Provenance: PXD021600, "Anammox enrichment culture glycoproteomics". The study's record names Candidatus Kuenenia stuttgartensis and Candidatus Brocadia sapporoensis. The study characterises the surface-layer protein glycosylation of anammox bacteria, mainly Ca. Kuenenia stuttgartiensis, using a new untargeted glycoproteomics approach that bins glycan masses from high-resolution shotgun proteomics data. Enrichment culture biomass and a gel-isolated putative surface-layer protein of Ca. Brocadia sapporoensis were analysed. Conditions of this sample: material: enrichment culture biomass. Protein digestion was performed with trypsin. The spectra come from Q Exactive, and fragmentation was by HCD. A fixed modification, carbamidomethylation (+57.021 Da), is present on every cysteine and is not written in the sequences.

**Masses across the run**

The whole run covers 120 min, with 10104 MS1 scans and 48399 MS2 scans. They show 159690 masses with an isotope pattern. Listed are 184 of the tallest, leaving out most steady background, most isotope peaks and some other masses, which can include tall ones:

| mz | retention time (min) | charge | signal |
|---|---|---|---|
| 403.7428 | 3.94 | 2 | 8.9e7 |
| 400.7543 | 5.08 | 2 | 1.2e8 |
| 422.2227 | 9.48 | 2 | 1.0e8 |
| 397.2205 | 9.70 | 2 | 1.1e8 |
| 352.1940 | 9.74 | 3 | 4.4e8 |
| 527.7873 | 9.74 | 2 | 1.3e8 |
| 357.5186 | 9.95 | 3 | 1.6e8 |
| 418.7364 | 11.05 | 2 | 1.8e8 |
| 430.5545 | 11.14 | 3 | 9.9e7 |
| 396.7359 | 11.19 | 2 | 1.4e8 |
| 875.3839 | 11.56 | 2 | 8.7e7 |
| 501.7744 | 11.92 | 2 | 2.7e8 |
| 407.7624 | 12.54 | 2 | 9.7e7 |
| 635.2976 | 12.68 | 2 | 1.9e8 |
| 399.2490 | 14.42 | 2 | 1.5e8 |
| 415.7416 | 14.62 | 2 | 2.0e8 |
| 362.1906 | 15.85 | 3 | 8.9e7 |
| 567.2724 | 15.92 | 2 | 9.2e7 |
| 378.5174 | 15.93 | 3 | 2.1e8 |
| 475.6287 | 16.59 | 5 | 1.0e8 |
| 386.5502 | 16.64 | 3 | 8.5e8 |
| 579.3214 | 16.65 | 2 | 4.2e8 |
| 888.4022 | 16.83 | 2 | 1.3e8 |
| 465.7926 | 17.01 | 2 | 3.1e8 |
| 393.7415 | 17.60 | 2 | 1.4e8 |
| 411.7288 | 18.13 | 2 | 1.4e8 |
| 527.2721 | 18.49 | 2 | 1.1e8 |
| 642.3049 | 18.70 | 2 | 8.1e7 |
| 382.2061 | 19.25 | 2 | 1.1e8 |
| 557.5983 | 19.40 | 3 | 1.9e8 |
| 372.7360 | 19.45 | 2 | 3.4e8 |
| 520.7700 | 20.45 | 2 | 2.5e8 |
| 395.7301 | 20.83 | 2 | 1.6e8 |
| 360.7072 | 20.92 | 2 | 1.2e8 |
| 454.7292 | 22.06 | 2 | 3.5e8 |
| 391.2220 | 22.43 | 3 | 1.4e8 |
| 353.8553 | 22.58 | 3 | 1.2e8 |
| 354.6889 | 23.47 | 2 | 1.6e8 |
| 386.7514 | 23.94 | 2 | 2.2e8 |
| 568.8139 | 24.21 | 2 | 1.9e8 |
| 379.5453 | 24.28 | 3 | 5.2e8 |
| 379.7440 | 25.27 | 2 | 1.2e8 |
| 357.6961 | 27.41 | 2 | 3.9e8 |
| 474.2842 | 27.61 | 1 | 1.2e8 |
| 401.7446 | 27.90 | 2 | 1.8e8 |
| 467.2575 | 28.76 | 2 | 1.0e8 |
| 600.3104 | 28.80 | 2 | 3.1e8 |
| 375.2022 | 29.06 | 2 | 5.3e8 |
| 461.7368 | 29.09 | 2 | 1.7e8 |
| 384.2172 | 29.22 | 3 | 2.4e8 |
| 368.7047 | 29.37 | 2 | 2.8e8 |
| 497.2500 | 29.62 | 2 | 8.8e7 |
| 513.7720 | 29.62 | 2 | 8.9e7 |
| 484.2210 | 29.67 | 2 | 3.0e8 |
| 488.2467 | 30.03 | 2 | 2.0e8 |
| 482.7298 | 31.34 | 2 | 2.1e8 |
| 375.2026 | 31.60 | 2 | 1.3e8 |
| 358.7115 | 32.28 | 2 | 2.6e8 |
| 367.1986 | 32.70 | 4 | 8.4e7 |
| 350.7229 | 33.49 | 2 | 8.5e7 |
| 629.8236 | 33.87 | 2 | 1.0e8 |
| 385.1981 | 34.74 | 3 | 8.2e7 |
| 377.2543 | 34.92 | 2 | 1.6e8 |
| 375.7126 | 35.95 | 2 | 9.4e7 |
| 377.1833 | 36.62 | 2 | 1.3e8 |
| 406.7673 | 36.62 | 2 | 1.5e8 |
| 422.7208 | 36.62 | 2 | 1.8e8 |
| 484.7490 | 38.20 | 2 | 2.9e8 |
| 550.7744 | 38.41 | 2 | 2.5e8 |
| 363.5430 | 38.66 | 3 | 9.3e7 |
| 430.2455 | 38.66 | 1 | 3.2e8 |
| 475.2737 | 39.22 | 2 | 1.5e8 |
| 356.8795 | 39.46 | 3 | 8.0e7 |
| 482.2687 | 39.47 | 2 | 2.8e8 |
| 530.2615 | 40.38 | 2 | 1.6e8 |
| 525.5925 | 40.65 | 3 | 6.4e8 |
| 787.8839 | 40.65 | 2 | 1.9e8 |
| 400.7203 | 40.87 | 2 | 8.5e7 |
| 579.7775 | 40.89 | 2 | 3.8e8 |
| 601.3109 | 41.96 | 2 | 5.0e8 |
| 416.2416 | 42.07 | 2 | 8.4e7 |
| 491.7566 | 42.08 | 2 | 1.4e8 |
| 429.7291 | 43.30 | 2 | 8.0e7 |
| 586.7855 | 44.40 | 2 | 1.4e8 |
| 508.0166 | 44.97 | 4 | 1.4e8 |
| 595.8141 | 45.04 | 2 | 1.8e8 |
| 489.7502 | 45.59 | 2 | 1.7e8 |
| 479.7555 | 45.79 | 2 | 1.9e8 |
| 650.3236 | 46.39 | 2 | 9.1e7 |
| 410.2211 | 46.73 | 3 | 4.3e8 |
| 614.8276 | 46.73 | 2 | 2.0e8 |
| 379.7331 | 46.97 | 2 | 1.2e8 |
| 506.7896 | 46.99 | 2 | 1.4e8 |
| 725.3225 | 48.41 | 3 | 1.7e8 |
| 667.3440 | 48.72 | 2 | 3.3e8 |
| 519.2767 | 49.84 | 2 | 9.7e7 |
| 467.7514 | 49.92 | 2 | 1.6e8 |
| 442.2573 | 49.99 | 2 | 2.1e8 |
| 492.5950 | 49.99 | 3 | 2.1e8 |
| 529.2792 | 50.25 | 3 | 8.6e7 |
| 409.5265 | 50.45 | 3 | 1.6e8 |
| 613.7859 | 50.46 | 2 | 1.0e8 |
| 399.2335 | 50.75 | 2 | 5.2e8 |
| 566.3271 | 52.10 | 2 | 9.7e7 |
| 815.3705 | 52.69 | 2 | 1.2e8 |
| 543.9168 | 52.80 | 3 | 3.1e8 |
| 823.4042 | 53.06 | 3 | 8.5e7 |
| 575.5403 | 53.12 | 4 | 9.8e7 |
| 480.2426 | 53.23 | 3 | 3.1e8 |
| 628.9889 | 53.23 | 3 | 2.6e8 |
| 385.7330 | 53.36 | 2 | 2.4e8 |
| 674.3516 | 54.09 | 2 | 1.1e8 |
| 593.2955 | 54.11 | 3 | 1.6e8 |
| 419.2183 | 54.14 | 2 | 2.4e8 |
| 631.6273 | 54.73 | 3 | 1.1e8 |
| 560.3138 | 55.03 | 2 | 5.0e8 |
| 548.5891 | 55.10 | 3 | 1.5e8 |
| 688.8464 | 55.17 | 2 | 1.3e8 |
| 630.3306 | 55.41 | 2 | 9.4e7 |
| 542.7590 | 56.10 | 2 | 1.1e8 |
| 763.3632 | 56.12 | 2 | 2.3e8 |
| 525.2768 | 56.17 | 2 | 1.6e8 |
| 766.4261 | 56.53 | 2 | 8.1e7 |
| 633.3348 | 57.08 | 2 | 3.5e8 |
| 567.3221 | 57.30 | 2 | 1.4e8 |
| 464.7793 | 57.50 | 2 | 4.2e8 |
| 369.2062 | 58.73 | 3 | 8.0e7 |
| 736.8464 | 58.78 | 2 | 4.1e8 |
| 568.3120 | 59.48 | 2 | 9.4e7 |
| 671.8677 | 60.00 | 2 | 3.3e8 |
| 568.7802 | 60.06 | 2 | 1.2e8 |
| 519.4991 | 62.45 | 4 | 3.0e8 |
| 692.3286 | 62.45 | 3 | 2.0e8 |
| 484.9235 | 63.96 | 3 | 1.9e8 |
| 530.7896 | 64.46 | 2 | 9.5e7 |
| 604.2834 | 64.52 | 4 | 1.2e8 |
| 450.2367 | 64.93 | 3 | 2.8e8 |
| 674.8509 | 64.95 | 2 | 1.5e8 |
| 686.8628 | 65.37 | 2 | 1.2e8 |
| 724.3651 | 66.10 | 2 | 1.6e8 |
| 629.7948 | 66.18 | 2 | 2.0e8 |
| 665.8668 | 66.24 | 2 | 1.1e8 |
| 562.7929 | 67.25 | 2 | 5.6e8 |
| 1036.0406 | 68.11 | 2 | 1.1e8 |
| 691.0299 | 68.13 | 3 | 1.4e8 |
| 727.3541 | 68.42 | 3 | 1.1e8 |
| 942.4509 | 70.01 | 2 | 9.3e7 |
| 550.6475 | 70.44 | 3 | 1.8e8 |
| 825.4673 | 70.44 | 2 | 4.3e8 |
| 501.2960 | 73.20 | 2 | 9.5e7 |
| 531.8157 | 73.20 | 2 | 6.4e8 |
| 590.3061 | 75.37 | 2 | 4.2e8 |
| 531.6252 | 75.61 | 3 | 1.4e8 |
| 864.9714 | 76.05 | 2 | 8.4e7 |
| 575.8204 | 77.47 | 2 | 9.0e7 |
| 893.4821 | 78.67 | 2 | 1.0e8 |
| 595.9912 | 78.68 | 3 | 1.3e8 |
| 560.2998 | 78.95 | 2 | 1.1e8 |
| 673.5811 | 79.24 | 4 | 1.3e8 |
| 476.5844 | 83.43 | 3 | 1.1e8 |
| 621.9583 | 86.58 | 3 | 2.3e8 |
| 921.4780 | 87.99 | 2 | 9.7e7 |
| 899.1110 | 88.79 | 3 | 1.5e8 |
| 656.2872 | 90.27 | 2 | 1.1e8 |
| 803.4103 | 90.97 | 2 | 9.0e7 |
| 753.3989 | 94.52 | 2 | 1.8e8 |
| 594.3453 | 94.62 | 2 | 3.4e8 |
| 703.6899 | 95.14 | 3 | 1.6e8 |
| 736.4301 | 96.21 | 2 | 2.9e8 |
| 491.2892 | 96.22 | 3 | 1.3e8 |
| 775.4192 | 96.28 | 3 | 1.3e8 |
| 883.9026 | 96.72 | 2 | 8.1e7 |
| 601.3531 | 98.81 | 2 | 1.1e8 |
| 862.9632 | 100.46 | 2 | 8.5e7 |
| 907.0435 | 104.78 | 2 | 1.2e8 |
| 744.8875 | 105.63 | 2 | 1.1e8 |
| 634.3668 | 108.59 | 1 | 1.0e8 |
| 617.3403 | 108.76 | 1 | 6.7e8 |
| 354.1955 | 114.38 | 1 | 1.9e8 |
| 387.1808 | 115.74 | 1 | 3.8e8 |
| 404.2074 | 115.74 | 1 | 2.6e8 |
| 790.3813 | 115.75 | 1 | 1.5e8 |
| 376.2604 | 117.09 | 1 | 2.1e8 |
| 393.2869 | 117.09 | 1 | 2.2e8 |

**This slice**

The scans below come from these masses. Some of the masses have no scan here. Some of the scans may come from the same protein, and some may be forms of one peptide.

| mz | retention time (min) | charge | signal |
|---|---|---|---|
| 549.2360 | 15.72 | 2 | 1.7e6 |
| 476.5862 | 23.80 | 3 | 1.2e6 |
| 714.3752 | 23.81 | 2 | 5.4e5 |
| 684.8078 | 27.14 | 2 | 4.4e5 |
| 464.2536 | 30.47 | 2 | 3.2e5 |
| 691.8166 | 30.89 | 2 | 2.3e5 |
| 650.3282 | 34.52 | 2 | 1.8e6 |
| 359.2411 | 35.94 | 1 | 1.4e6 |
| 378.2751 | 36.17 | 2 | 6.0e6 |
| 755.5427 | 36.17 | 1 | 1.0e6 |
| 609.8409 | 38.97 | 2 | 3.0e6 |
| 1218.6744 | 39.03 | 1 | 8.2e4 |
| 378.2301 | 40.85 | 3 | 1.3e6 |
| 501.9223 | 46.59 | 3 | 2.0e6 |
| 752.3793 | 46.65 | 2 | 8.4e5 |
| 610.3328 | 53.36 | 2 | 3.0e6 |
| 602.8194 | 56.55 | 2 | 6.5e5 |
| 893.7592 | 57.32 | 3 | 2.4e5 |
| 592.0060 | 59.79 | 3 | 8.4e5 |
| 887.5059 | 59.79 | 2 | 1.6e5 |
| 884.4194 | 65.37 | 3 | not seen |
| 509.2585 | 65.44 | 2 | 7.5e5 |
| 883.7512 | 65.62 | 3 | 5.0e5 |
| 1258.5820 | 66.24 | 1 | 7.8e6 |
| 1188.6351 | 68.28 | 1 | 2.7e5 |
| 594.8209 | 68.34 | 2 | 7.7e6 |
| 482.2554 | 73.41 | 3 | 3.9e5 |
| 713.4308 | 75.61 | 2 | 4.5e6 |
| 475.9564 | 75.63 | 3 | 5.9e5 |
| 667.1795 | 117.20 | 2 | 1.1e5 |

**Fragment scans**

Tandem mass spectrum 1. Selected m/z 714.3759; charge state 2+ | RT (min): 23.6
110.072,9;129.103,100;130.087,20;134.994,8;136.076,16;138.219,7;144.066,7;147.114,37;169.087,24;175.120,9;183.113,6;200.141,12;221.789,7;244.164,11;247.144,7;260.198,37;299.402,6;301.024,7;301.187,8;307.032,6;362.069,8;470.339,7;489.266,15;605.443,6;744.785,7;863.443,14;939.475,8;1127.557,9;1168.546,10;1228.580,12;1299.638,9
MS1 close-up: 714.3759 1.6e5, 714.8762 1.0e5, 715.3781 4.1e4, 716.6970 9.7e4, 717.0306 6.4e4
Ranked matches:
1. KATTYSSTVNDIK (99%)
What each peak is:
147.114 → y1
260.198 → y2
489.266 → y4
863.443 → y8
1127.557 → y10
1299.638 → y12
200.141 → b2
301.187 → b3
939.475 → b9
1168.546 → b11
129.103 → y1-H2O
130.087 → y1-NH3
183.113 → b2-NH3
136.076 → Imm-Y

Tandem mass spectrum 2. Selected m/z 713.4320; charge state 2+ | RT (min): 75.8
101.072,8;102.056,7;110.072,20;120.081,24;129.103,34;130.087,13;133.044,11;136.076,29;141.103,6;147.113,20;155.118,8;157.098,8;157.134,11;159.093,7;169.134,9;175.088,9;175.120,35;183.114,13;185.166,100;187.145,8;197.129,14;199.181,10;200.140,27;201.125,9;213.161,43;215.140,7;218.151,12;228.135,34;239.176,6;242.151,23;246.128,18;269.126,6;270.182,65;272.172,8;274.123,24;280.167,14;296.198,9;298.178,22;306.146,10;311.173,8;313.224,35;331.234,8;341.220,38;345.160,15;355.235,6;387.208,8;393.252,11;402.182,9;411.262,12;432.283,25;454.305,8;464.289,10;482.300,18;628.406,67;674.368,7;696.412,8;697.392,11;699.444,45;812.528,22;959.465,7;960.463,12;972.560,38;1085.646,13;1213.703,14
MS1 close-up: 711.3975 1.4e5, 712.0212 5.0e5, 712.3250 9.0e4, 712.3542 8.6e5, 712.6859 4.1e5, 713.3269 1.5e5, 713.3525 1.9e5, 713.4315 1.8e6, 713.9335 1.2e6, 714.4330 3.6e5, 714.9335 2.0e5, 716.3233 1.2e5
Ranked matches:
1. IVGAICIAPVTLAK (99%)
What each peak is:
147.113 → y1
218.151 → y2
331.234 → y3
432.283 → y4
628.406 → y6
699.444 → y7
812.528 → y8
972.560 → y9
1085.646 → y10
1213.703 → y12
213.161 → b2
270.182 → b3
341.220 → b4
454.305 → b5
129.103 → y1-H2O
130.087 → y1-NH3
200.140 → y2-H2O
201.125 → y2-NH3
313.224 → y3-H2O
185.166 → a2
157.098 → internal VG
169.134 → internal PV-CO
187.145 → internal TL-CO
197.129 → internal PV
215.140 → internal TL
228.135 → internal VGA
242.151 → internal GAI
246.128 → internal IC-CO
274.123 → internal IC
280.167 → internal PVT-H2O
298.178 → internal PVT
345.160 → internal AIC
387.208 → internal ICI
402.182 → internal GAIC
411.262 → internal PVTL
482.300 → internal PVTLA
133.044 → Imm-C(cam)

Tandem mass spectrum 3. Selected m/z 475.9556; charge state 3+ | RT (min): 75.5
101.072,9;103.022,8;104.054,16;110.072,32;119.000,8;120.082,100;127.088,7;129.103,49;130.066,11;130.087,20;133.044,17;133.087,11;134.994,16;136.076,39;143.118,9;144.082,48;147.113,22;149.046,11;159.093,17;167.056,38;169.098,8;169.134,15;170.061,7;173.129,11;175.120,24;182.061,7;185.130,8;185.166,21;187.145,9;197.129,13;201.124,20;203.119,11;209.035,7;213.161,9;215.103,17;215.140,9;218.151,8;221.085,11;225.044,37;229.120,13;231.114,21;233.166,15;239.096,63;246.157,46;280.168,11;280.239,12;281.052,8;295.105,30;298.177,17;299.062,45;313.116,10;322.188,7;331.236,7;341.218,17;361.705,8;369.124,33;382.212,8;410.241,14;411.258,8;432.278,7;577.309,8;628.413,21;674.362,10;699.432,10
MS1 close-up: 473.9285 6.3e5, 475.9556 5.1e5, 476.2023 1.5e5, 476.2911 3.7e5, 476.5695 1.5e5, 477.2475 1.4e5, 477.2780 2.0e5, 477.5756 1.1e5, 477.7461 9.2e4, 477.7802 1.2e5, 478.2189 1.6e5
The same neutral mass as scan 2, at another charge and at about the same time. Shared peaks include scan 2's b2, b4, y1, y2, y3, y4, y6 and y7.
Ranked matches:
1. IVGAICIAPVTLAK (90%)
What each peak is:
147.113 → y1
218.151 → y2
331.236 → y3
432.278 → y4
628.413 → y6
699.432 → y7
213.161 → b2
341.218 → b4
129.103 → y1-H2O
130.087 → y1-NH3
201.124 → y2-NH3
185.166 → a2
133.044 → Imm-C(cam)

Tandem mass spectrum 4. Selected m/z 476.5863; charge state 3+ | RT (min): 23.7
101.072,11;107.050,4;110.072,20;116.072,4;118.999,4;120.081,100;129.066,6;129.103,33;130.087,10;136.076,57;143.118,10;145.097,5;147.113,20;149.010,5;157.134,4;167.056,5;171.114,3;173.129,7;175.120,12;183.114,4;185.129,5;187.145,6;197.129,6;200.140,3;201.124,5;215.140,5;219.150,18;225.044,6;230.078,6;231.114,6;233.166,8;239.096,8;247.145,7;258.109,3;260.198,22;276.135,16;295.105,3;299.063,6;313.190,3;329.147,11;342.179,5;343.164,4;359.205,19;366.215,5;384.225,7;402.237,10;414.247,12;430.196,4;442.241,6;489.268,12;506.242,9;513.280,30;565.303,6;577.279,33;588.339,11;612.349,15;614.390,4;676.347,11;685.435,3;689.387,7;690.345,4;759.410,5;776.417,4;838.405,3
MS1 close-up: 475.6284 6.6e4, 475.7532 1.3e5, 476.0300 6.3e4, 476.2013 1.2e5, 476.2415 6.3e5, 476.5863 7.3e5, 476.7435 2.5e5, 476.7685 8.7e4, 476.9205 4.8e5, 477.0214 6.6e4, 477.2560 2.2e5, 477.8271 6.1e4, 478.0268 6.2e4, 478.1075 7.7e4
The same neutral mass as scan 1, in a different charge state and at about the same time. Shared peaks include scan 1's b2, y1, y2 and y4.
Ranked matches:
1. KATTYSSTVNDIK (99%)
What each peak is:
147.113 → y1
260.198 → y2
489.268 → y4
588.339 → y5
689.387 → y6
776.417 → y7
200.140 → b2
402.237 → b4
565.303 → b5
129.103 → y1-H2O
130.087 → y1-NH3
183.114 → b2-NH3
384.225 → b4-H2O
329.147 → internal VND
343.164 → internal NDI
430.196 → internal TVND
136.076 → Imm-Y
Another precursor seems to contribute: GAFVAM(ox)PSR/2 at m/z 476.24, with b2 129.066, y1 175.120, b3 276.135, y3 359.205, y4 506.242, y5 577.279, y6 676.347

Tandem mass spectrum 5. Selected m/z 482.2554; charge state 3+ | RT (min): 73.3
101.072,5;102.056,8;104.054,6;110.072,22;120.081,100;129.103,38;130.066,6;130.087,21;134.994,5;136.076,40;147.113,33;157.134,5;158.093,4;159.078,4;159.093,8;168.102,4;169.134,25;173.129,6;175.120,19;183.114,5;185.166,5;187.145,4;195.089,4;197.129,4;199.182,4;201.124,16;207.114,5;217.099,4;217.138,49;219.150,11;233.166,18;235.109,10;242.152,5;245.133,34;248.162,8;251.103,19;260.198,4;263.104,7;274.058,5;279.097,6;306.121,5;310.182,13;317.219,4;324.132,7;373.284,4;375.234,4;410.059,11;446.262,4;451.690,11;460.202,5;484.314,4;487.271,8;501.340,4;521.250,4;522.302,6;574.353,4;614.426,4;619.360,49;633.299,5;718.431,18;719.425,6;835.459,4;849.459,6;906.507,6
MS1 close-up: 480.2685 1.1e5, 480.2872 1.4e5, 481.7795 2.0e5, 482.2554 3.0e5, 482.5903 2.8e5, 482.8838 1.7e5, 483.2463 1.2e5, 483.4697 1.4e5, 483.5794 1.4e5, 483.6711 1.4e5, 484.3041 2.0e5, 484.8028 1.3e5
Ranked matches:
1. LFDYANFKDAIK (99%)
What each peak is:
147.113 → y1
260.198 → y2
446.262 → y4
574.353 → y5
835.459 → y7
906.507 → y8
129.103 → y1-H2O
130.087 → y1-NH3
233.166 → a2
120.081 → Imm-F
136.076 → Imm-Y
Another precursor seems to contribute: KNQFDEAIQLLK/3 at m/z 482.94, with y3 373.284, y4 501.340, y5 614.426, b5 633.299

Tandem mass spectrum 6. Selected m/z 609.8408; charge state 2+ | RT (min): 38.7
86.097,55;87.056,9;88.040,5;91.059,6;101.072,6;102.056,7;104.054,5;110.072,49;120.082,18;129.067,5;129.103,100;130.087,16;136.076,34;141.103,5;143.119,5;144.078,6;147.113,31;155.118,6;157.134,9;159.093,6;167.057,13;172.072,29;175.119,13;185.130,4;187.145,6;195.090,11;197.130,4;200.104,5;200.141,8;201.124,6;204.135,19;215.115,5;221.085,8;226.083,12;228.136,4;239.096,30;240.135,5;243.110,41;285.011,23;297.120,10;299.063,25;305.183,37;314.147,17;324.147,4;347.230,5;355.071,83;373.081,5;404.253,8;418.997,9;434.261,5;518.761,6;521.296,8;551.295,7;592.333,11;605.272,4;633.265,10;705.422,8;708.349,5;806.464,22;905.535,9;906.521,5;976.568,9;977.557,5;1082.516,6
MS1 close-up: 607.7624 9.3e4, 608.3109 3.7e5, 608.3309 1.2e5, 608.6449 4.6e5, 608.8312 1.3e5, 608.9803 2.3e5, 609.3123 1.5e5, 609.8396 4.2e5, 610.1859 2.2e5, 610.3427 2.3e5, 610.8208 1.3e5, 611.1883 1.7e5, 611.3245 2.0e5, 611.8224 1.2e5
Ranked matches:
1. NGAAVTIASSSLK (99%)
What each peak is:
147.113 → y1
347.230 → y3
434.261 → y4
521.296 → y5
592.333 → y6
705.422 → y7
806.464 → y8
905.535 → y9
976.568 → y10
172.072 → b2
243.110 → b3
314.147 → b4
129.103 → y1-H2O
130.087 → y1-NH3
226.083 → b3-NH3
297.120 → b4-NH3
87.056 → a1
144.078 → a2
215.115 → a3
200.104 → internal GAA
86.097 → Imm-L/I

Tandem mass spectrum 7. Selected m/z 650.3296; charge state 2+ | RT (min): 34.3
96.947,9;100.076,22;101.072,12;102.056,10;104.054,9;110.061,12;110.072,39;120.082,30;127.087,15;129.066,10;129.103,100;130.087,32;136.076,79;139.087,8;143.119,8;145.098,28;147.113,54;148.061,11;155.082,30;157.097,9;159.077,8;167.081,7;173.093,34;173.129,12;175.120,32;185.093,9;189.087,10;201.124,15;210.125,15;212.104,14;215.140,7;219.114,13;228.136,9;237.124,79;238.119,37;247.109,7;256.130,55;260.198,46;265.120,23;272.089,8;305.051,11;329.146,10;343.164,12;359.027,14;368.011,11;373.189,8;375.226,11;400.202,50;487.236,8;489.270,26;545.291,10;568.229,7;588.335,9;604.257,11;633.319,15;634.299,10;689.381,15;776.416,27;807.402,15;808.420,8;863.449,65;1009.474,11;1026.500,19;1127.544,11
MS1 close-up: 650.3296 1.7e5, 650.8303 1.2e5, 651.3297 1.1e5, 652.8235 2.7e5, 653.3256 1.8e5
Relative to scan 4, this peptide measures about 128.09 Da lighter. The peaks in common include scan 4's y1, y2, y4, y5, y6 and y7.
Ranked matches:
1. ATTYSSTVNDIK (99%)
What each peak is:
147.113 → y1
260.198 → y2
375.226 → y3
489.270 → y4
588.335 → y5
689.381 → y6
776.416 → y7
863.449 → y8
1026.500 → y9
1127.544 → y10
173.093 → b2
129.103 → y1-H2O
130.087 → y1-NH3
1009.474 → y9-NH3
155.082 → b2-H2O
256.130 → b3-H2O
145.098 → a2
173.129 → internal TV-CO
189.087 → internal ST
201.124 → internal TV
237.124 → internal TY-CO
247.109 → internal TY-H2O
265.120 → internal TY
329.146 → internal VND
343.164 → internal NDI
136.076 → Imm-Y

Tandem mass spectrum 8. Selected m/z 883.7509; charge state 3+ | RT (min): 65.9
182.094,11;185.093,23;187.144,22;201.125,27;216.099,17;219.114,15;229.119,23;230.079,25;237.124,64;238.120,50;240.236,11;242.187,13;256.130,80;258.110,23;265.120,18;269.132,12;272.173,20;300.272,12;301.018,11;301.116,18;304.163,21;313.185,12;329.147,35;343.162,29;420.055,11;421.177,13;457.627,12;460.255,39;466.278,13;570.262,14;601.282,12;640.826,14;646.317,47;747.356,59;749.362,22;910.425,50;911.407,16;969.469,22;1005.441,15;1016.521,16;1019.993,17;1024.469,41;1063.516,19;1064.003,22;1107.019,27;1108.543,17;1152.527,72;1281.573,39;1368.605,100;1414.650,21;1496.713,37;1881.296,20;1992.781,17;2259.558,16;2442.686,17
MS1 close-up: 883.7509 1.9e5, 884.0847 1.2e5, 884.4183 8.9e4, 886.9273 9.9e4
Ranked matches:
1. ATTYSSTVNDIKSEGANYTGEGVER (99%)
What each peak is:
304.163 → y2
460.255 → y4
646.317 → y6
747.356 → y7
910.425 → y8
1024.469 → y9
1152.527 → y11
1281.573 → y12
1368.605 → y13
1496.713 → y14
969.469 → y18(2+)
1019.993 → y19(2+)
1063.516 → y20(2+)
1107.019 → y21(2+)
749.362 → b14(2+)
911.407 → y17-NH3(2+)
256.130 → b3-H2O
201.125 → internal TV
229.119 → internal DI
230.079 → internal ND
237.124 → internal TY-CO
242.187 → internal IK
258.110 → internal EGA
265.120 → internal TY
329.147 → internal VND
343.162 → internal NDI

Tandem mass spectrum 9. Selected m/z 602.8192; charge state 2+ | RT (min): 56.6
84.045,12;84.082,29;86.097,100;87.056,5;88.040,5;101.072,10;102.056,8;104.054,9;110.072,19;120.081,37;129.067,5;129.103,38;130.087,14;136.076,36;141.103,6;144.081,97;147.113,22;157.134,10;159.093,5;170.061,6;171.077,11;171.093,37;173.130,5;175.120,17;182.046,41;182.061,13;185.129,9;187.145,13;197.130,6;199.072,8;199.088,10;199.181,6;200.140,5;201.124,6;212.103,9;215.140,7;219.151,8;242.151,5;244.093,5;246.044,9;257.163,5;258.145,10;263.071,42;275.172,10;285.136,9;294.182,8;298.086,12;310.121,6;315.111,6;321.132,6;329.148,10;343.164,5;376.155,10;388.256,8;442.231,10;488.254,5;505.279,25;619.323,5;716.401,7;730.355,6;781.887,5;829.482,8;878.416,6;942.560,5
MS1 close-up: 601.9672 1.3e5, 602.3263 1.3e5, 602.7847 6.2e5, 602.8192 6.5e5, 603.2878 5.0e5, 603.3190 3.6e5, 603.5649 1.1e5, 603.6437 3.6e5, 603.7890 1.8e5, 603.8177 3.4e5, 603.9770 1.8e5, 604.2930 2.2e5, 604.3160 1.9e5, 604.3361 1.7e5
Ranked matches:
1. DM(ox)IINDVIQK (99%)
What each peak is:
147.113 → y1
275.172 → y2
388.256 → y3
716.401 → y6
829.482 → y7
942.560 → y8
263.071 → b2
376.155 → b3
129.103 → y1-H2O
130.087 → y1-NH3
257.163 → y2-H2O
258.145 → y2-NH3
199.072 → b2-CH4SO
88.040 → a1
329.148 → internal NDV
343.164 → internal IND
442.231 → internal INDV
488.254 → internal M(ox)IIN
84.045 → Imm-Q-NH3
84.082 → Imm-K-NH3
86.097 → Imm-L/I
87.056 → Imm-N
101.072 → Imm-Q
104.054 → Imm-M

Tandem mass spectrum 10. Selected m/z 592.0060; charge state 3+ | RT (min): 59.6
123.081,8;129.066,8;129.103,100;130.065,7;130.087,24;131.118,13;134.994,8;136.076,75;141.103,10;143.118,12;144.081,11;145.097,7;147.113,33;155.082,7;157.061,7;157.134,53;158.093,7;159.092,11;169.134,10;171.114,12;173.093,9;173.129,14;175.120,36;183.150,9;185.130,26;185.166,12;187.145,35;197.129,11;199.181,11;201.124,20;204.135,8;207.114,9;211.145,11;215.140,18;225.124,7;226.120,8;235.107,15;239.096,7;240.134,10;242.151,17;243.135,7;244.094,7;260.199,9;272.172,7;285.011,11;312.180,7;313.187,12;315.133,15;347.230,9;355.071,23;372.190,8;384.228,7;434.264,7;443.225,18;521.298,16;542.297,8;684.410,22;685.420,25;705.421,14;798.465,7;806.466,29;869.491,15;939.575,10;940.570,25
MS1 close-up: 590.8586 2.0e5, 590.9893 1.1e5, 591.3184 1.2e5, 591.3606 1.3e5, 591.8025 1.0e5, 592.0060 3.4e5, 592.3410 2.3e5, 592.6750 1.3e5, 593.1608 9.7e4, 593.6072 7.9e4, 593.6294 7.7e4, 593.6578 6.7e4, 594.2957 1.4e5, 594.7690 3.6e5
Relative to scan 6, this peptide measures about 555.33 Da heavier. Recurring here: scan 6's y1, y3, y4, y5, y7 and y8.
Ranked matches:
1. AILEKN(deam)GAAVTIASSSLK (90%)
What each peak is:
147.113 → y1
260.199 → y2
347.230 → y3
434.264 → y4
521.298 → y5
705.421 → y7
806.466 → y8
185.130 → b2
129.103 → y1-H2O
130.087 → y1-NH3
157.134 → a2
242.151 → internal AAV
244.094 → internal N(deam)GA
315.133 → internal N(deam)GAA
372.190 → internal KN(deam)GA

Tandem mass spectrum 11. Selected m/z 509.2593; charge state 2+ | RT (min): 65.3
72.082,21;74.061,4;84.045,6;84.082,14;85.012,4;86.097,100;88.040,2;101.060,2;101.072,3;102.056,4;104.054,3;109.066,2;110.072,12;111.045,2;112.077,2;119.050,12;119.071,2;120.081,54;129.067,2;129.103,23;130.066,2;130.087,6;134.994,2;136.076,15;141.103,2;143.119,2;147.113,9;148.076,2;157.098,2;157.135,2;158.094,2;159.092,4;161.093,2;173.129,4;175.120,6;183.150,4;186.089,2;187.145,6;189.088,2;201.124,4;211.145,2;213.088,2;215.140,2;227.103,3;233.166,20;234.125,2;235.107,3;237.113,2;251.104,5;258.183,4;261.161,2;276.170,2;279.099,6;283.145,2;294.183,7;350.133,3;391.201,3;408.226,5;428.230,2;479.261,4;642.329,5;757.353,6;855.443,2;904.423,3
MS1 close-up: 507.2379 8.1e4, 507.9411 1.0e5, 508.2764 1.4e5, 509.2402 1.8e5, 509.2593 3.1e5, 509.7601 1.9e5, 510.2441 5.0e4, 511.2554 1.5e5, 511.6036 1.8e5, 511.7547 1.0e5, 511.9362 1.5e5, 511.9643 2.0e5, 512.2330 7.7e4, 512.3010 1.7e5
Compared with scan 5, the neutral mass is about 427.24 Da lighter. Shared peaks include that scan's y1. Shifted by that mass: scan 5's y7 to 408.226 (y3 here), y8 to 479.261 (y4 here).
Ranked matches:
1. LFDYANFK (99%)
What each peak is:
147.113 → y1
294.183 → y2
408.226 → y3
479.261 → y4
642.329 → y5
757.353 → y6
904.423 → y7
261.161 → b2
129.103 → y1-H2O
130.087 → y1-NH3
276.170 → y2-H2O
391.201 → y3-NH3
233.166 → a2
158.094 → internal AN-CO
186.089 → internal AN
235.107 → internal YA
251.104 → internal DY-CO
279.099 → internal DY
84.082 → Imm-K-NH3
86.097 → Imm-L/I
88.040 → Imm-D
120.081 → Imm-F
136.076 → Imm-Y

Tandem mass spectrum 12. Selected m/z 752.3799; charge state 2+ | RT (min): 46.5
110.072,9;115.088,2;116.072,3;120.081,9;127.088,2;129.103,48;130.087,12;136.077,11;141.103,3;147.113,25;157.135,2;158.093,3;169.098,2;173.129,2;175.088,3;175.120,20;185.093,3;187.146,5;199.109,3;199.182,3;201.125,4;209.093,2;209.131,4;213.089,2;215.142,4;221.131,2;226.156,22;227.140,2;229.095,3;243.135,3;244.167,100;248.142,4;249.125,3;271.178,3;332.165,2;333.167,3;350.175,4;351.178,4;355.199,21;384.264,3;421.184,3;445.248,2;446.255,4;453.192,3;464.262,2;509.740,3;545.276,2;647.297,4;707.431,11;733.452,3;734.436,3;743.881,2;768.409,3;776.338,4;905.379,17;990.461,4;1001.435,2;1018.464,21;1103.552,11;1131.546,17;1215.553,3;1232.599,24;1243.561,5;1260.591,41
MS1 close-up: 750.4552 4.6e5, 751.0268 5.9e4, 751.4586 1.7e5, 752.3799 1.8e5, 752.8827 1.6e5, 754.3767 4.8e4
Ranked matches:
1. NNFRDEELLEPK (99%)
What each peak is:
147.113 → y1
244.167 → y2
229.095 → b2
647.297 → b5
776.338 → b6
905.379 → b7
453.192 → b7(2+)
1018.464 → b8
509.740 → b8(2+)
1131.546 → b9
1260.591 → b10
129.103 → y1-H2O
130.087 → y1-NH3
226.156 → y2-H2O
227.140 → y2-NH3
355.199 → y3-H2O
1001.435 → b8-NH3
1243.561 → b10-NH3
1103.552 → a9
1232.599 → a10
215.142 → internal EL-CO
243.135 → internal EL
120.081 → Imm-F

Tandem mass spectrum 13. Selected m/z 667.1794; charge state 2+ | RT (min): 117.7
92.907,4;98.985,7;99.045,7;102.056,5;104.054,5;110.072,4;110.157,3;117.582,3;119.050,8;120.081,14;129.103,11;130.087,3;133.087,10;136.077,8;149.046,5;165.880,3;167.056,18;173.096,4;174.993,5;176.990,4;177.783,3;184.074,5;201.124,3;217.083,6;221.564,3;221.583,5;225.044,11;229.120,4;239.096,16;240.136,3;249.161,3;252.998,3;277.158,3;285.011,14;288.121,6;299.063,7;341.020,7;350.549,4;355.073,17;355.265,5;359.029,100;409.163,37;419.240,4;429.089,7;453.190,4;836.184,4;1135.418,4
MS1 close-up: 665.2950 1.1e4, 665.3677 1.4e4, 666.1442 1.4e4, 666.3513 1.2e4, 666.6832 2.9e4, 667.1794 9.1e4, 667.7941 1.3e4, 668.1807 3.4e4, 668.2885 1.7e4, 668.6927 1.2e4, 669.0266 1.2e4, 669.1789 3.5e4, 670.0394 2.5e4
Ranked matches: unknown

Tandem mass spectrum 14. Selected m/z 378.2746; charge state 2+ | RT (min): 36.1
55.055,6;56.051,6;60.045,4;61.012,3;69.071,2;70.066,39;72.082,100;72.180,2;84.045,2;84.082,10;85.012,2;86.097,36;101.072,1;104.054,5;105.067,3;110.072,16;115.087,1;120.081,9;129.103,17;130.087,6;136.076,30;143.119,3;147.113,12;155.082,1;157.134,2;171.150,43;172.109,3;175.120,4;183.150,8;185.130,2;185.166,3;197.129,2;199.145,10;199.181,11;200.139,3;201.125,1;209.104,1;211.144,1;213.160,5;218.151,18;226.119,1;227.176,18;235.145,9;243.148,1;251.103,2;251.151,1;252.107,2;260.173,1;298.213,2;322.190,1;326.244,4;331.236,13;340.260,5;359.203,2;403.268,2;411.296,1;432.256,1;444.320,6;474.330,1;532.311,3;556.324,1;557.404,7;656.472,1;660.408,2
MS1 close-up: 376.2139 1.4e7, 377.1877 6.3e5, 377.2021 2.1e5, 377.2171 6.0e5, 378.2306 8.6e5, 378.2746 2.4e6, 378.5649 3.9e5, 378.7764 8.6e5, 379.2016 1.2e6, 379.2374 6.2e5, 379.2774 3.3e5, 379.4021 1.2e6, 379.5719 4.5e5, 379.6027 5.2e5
Ranked matches:
1. VVIIIAK (99%)
What each peak is:
147.113 → y1
218.151 → y2
331.236 → y3
444.320 → y4
557.404 → y5
656.472 → y6
199.145 → b2
129.103 → y1-H2O
130.087 → y1-NH3
200.139 → y2-H2O
201.125 → y2-NH3
171.150 → a2
157.134 → internal IA-CO
185.130 → internal IA
185.166 → internal VI-CO
199.181 → internal II-CO
213.160 → internal VI
227.176 → internal II
298.213 → internal IIA
326.244 → internal VII
340.260 → internal III
411.296 → internal IIIA
72.082 → Imm-V
84.082 → Imm-K-NH3
86.097 → Imm-L/I

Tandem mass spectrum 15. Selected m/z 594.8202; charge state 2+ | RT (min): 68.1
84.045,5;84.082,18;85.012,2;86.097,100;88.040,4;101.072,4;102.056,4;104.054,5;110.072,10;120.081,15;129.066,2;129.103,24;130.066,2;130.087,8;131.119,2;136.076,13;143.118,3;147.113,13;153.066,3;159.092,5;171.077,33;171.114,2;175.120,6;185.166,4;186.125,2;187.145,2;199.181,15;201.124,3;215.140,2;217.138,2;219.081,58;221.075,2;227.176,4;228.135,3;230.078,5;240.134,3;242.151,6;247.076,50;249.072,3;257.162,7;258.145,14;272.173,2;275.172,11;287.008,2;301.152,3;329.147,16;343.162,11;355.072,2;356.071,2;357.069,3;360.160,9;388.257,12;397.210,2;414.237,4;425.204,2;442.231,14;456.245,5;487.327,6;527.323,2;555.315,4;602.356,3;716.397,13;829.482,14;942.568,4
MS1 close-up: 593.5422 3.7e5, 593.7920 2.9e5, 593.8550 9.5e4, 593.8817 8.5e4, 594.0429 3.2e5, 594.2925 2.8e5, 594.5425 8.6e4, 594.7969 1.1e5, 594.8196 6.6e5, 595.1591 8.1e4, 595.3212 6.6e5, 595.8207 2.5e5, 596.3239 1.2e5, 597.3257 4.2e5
Against scan 9, the neutral mass is about 16.00 Da lighter. Recurring here: scan 9's y1, y2, y3, y6, y7 and y8. Moved by the same mass: scan 9's b2 to 247.076, b3 to 360.160.
Ranked matches:
1. DMIINDVIQK (99%)
What each peak is:
147.113 → y1
275.172 → y2
388.257 → y3
487.327 → y4
602.356 → y5
716.397 → y6
829.482 → y7
942.568 → y8
247.076 → b2
360.160 → b3
129.103 → y1-H2O
130.087 → y1-NH3
257.162 → y2-H2O
258.145 → y2-NH3
88.040 → a1
219.081 → a2
199.181 → internal II-CO
227.176 → internal II
228.135 → internal IN
230.078 → internal ND
242.151 → internal IQ
329.147 → internal NDV
343.162 → internal IND
442.231 → internal INDV
456.245 → internal IIND
84.045 → Imm-Q-NH3
84.082 → Imm-K-NH3
86.097 → Imm-L/I
101.072 → Imm-Q
104.054 → Imm-M

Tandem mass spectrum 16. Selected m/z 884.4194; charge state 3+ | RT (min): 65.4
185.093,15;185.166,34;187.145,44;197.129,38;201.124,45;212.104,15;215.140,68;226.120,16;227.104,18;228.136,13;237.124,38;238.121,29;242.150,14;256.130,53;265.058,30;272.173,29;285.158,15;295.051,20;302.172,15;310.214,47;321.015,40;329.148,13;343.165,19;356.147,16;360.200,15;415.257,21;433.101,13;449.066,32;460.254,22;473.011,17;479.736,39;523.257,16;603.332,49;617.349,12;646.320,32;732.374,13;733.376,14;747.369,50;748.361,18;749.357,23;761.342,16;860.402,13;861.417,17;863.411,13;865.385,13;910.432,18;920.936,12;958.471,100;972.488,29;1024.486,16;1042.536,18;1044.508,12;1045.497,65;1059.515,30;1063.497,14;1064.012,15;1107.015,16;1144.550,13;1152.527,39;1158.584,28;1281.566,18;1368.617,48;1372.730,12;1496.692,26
Ranked matches:
1. ATTYSSTVNDIKSEGANYTGEGVER via the M+2 peak (90%)
What each peak is:
460.254 → y4
646.320 → y6
747.369 → y7
910.432 → y8
1024.486 → y9
1152.527 → y11
1281.566 → y12
1368.617 → y13
1496.692 → y14
1063.497 → y20(2+)
1107.015 → y21(2+)
749.357 → b14(2+)
256.130 → b3-H2O
861.417 → b17-H2O(2+)
329.148 → internal VND
343.165 → internal NDI

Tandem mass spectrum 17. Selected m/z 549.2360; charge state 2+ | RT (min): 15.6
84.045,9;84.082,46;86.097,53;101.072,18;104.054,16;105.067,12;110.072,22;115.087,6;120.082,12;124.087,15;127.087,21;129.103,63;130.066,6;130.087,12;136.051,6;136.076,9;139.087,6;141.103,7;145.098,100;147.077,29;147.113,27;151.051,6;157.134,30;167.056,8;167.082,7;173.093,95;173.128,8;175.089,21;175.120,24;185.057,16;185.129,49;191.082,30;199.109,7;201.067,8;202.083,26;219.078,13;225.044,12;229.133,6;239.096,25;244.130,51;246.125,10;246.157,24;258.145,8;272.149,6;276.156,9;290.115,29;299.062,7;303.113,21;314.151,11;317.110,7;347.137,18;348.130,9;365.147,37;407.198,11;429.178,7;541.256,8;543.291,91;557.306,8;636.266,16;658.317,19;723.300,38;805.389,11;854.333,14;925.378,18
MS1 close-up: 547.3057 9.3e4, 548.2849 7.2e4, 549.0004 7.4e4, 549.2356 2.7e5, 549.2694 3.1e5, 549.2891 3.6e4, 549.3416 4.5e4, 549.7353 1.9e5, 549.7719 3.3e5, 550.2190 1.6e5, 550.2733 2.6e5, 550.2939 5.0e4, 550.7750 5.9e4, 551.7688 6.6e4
Ranked matches:
1. TAAMSGGDMEK (99%)
What each peak is:
147.113 → y1
276.156 → y2
407.198 → y3
636.266 → y6
723.300 → y7
854.333 → y8
925.378 → y9
173.093 → b2
244.130 → b3
129.103 → y1-H2O
130.087 → y1-NH3
258.145 → y2-H2O
145.098 → a2
202.083 → internal SGG
317.110 → internal SGGD
347.137 → internal AMSG
84.045 → Imm-E-H2O
84.082 → Imm-K-NH3
104.054 → Imm-M

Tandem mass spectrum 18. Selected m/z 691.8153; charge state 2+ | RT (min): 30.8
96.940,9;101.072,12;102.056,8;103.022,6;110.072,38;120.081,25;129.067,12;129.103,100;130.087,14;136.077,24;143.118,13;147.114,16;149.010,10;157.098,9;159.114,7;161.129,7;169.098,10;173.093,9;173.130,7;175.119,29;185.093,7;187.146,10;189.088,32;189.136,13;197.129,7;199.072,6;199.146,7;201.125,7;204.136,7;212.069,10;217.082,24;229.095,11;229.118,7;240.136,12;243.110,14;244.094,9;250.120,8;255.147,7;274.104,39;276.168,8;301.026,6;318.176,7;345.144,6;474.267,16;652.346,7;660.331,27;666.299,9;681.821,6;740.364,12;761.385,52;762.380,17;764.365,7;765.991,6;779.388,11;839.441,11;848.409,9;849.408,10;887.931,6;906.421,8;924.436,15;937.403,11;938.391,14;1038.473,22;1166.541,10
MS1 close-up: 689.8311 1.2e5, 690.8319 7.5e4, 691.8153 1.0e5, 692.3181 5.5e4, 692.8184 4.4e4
Ranked matches:
1. SEGANYTGEGVE(me)R (75%)
2. SEGANYTGEGVER(me) (15%)
What each peak is (top candidate):
175.119 → y1
318.176 → y2
474.267 → y4
660.331 → y6
761.385 → y7
924.436 → y8
1038.473 → y9
1166.541 → y11
217.082 → b2
274.104 → b3
345.144 → b4
906.421 → y8-H2O
199.072 → b2-H2O
189.088 → a2
243.110 → internal GAN
244.094 → internal GEG
102.056 → Imm-E
136.077 → Imm-Y

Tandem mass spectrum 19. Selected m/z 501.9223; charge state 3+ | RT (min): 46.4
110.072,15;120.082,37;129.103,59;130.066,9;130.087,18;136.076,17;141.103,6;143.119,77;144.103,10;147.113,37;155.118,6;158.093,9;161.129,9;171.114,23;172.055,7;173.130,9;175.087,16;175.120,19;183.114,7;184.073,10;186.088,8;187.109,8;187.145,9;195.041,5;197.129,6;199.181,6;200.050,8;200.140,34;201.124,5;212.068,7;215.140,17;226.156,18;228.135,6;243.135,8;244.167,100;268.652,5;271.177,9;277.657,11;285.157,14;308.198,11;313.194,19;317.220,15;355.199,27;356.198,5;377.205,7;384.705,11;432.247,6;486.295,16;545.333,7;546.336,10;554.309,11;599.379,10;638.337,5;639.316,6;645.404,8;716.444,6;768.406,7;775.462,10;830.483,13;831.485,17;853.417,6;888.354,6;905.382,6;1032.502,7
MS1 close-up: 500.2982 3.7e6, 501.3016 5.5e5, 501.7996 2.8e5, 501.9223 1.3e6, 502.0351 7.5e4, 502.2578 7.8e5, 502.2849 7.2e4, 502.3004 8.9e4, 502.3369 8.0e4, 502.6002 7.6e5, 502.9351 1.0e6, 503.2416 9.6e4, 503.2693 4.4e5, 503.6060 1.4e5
The same neutral mass as scan 12, in a different charge state and at about the same time. Shared peaks include that scan's b7, y1 and y2.
Ranked matches:
1. NNFRDEELLEPK (99%)
What each peak is:
147.113 → y1
244.167 → y2
187.109 → y3(2+)
486.295 → y4
599.379 → y5
638.337 → y10(2+)
905.382 → b7
129.103 → y1-H2O
130.087 → y1-NH3
226.156 → y2-H2O
355.199 → y3-H2O
356.198 → y6-NH3(2+)
212.068 → b2-NH3
888.354 → b7-NH3
120.082 → Imm-F

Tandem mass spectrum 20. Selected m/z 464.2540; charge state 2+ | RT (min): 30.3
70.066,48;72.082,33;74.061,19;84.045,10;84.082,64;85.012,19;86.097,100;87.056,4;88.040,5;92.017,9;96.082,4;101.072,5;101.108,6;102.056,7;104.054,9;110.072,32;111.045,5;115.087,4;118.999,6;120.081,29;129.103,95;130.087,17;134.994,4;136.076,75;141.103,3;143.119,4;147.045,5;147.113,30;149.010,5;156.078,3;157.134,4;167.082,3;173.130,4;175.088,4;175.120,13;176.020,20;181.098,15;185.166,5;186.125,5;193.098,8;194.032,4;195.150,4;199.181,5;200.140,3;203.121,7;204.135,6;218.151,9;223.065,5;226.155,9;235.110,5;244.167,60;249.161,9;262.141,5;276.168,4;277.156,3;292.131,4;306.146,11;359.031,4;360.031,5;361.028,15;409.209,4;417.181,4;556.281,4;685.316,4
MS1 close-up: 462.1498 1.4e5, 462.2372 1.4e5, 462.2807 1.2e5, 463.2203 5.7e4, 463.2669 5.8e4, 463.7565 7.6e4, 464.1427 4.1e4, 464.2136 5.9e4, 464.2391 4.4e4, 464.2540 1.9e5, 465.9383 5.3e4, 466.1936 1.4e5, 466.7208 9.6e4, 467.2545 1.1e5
Ranked matches: no peptide assigned

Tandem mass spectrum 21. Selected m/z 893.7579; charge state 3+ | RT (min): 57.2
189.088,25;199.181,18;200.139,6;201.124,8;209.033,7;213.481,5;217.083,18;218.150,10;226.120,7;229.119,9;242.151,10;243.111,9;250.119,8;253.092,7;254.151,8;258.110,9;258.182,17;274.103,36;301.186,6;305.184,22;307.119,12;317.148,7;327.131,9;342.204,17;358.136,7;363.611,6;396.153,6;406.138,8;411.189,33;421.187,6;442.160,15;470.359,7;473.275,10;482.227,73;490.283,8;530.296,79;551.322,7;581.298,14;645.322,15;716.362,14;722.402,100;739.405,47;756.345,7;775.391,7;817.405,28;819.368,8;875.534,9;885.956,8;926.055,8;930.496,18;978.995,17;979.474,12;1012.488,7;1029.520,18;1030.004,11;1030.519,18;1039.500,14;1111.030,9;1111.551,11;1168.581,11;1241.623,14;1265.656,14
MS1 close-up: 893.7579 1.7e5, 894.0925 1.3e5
Ranked matches:
1. SEGANYTGEGVERDGNIITADGPASAK (99%)
What each peak is:
218.150 → y2
305.184 → y3
473.275 → y5
530.296 → y6
645.322 → y7
716.362 → y8
817.405 → y9
930.496 → y10
885.956 → y18(2+)
978.995 → y20(2+)
1029.520 → y21(2+)
1111.030 → y22(2+)
217.083 → b2
274.103 → b3
200.139 → y2-H2O
201.124 → y2-NH3
327.131 → b4-H2O
442.160 → b5-NH3
189.088 → a2
226.120 → internal GPA
243.111 → internal GAN
258.110 → internal EGA

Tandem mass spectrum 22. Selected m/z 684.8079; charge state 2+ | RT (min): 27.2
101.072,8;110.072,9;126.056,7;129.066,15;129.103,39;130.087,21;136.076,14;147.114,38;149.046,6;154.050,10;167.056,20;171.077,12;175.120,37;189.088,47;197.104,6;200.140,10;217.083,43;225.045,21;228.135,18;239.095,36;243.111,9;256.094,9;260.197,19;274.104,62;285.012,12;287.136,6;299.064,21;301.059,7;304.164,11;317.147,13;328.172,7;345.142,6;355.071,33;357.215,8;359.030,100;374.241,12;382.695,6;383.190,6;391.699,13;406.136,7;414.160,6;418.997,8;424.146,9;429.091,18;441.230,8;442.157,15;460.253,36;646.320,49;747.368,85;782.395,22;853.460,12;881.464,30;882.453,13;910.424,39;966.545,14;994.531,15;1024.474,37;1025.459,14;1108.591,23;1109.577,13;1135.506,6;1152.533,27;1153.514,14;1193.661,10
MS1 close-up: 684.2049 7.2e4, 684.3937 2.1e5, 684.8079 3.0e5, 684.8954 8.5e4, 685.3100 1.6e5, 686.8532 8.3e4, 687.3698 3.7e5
Against scan 8, this peptide measures about 1280.63 Da lighter. Shared peaks include that scan's y2, y4, y6, y7, y8, y9 and y11.
Ranked matches:
1. SEGANYTGEGVER (99%)
What each peak is:
175.120 → y1
304.164 → y2
460.253 → y4
646.320 → y6
747.368 → y7
910.424 → y8
1024.474 → y9
1152.533 → y11
217.083 → b2
274.104 → b3
345.142 → b4
287.136 → y2-NH3
1135.506 → y11-NH3
256.094 → b3-H2O
442.157 → b5-NH3
189.088 → a2
317.147 → a4
101.072 → internal GA-CO
129.066 → internal GA
243.111 → internal GAN
136.076 → Imm-Y
Another precursor seems to contribute: GRNPQTGAVINIK/2 at m/z 684.39, with y1 147.114, y2 260.197, b3 328.172, y3 374.241, b8 782.395, b9 881.464, b11 1108.591

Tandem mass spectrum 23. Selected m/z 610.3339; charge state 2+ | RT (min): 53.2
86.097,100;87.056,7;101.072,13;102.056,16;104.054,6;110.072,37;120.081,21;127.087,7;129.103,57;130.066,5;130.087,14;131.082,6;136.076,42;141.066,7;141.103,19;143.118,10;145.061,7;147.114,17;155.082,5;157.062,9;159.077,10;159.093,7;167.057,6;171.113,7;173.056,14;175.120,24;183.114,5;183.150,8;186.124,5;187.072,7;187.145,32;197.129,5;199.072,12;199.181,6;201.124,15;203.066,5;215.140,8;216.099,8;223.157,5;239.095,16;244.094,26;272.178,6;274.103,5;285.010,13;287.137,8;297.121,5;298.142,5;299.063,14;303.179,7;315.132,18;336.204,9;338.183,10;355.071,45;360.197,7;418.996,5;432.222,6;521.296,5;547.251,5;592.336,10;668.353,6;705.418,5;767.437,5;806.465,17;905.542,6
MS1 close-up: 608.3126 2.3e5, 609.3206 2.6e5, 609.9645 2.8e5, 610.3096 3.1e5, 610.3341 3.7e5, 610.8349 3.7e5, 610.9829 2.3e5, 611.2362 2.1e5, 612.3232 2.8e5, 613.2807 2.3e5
Against scan 6, this peptide measures about 0.99 Da heavier. Recurring here: scan 6's y1, y5, y6, y7, y8 and y9. Moved by the same mass: that scan's b2 to 173.056, b3 to 244.094, b4 to 315.132.
Ranked matches:
1. N(deam)GAAVTIASSSLK (98%)
What each peak is:
147.114 → y1
521.296 → y5
592.336 → y6
705.418 → y7
806.465 → y8
905.542 → y9
173.056 → b2
244.094 → b3
315.132 → b4
129.103 → y1-H2O
130.087 → y1-NH3
297.121 → b4-H2O
145.061 → a2
216.099 → a3
287.137 → a4
86.097 → Imm-L/I

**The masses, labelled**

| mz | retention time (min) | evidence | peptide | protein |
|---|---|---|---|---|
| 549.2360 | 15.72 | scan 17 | TAAMSGGDMEK | DUF1858 domain-containing protein (Q1PZ66) |
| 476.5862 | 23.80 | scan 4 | KATTYSSTVNDIK | DJ-1/PfpI domain-containing protein (A0A2C9CHA8) |
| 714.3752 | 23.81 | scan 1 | KATTYSSTVNDIK | DJ-1/PfpI domain-containing protein (A0A2C9CHA8) |
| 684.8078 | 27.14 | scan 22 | SEGANYTGEGVER | DJ-1/PfpI domain-containing protein (A0A2C9CHA8) |
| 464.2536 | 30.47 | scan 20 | unassigned | - |
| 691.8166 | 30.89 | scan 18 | SEGANYTGEGVE(me)R (site uncertain) | DJ-1/PfpI domain-containing protein (A0A2C9CHA8) |
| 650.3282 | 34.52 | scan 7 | ATTYSSTVNDIK | DJ-1/PfpI domain-containing protein (A0A2C9CHA8) |
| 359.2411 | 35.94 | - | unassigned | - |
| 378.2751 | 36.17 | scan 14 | VVIIIAK | DJ-1/PfpI domain-containing protein (A0A2C9CHA8) |
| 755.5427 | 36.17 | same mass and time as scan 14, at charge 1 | VVIIIAK | DJ-1/PfpI domain-containing protein (A0A2C9CHA8) |
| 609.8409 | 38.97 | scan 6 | NGAAVTIASSSLK | DJ-1/PfpI domain-containing protein (A0A2C9CHA8) |
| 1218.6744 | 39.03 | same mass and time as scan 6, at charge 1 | NGAAVTIASSSLK | DJ-1/PfpI domain-containing protein (A0A2C9CHA8) |
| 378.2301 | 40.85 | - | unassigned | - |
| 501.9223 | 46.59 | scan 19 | NNFRDEELLEPK | DJ-1/PfpI domain-containing protein (A0A2C9CHA8) |
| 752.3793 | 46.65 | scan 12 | NNFRDEELLEPK | DJ-1/PfpI domain-containing protein (A0A2C9CHA8) |
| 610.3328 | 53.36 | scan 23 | N(deam)GAAVTIASSSLK | DJ-1/PfpI domain-containing protein (A0A2C9CHA8) |
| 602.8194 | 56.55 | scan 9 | DM(ox)IINDVIQK | DUF1858 domain-containing protein (Q1PZ66) |
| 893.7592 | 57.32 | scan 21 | SEGANYTGEGVERDGNIITADGPASAK | DJ-1/PfpI domain-containing protein (A0A2C9CHA8) |
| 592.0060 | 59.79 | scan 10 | AILEKN(deam)GAAVTIASSSLK | DJ-1/PfpI domain-containing protein (A0A2C9CHA8) |
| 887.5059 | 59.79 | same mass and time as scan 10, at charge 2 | AILEKN(deam)GAAVTIASSSLK | DJ-1/PfpI domain-containing protein (A0A2C9CHA8) |
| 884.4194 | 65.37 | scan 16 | ATTYSSTVNDIKSEGANYTGEGVER via the M+2 peak | DJ-1/PfpI domain-containing protein (A0A2C9CHA8) |
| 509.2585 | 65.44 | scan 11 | LFDYANFK | Conserved hypothetical iron sulfur protein (Q1Q2E9) |
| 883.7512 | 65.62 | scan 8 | ATTYSSTVNDIKSEGANYTGEGVER | DJ-1/PfpI domain-containing protein (A0A2C9CHA8) |
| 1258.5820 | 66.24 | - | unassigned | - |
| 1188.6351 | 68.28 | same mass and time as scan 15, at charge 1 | DMIINDVIQK | DUF1858 domain-containing protein (Q1PZ66) |
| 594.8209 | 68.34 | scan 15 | DMIINDVIQK | DUF1858 domain-containing protein (Q1PZ66) |
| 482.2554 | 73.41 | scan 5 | LFDYANFKDAIK | Conserved hypothetical iron sulfur protein (Q1Q2E9) |
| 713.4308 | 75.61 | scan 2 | IVGAICIAPVTLAK | DJ-1/PfpI domain-containing protein (A0A2C9CHA8) |
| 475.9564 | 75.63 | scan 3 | IVGAICIAPVTLAK | DJ-1/PfpI domain-containing protein (A0A2C9CHA8) |
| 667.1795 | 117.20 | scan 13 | unassigned | - |

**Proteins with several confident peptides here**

- Scans 1, 2, 3, 4, 6, 7, 8, 10, 12, 14, 16, 18, 19, 21, 22 and 23: 10 peptides of DJ-1/PfpI domain-containing protein (KsCSTR_43540, A0A2C9CHA8, Kuenenia stuttgartiensis). These scans cover residues 40-76, 133-146 and 154-193 of its 205 residues.
- Scans 5 and 11: 2 peptides of Conserved hypothetical iron sulfur protein (KsCSTR_18960, Q1Q2E9, Kuenenia stuttgartiensis). These scans cover residues 26-37 of its 357 residues.
- Scans 9, 15 and 17: 2 peptides of DUF1858 domain-containing protein (KsCSTR_08870, Q1PZ66, Kuenenia stuttgartiensis). These scans cover residues 10-19 and 45-55 of its 66 residues.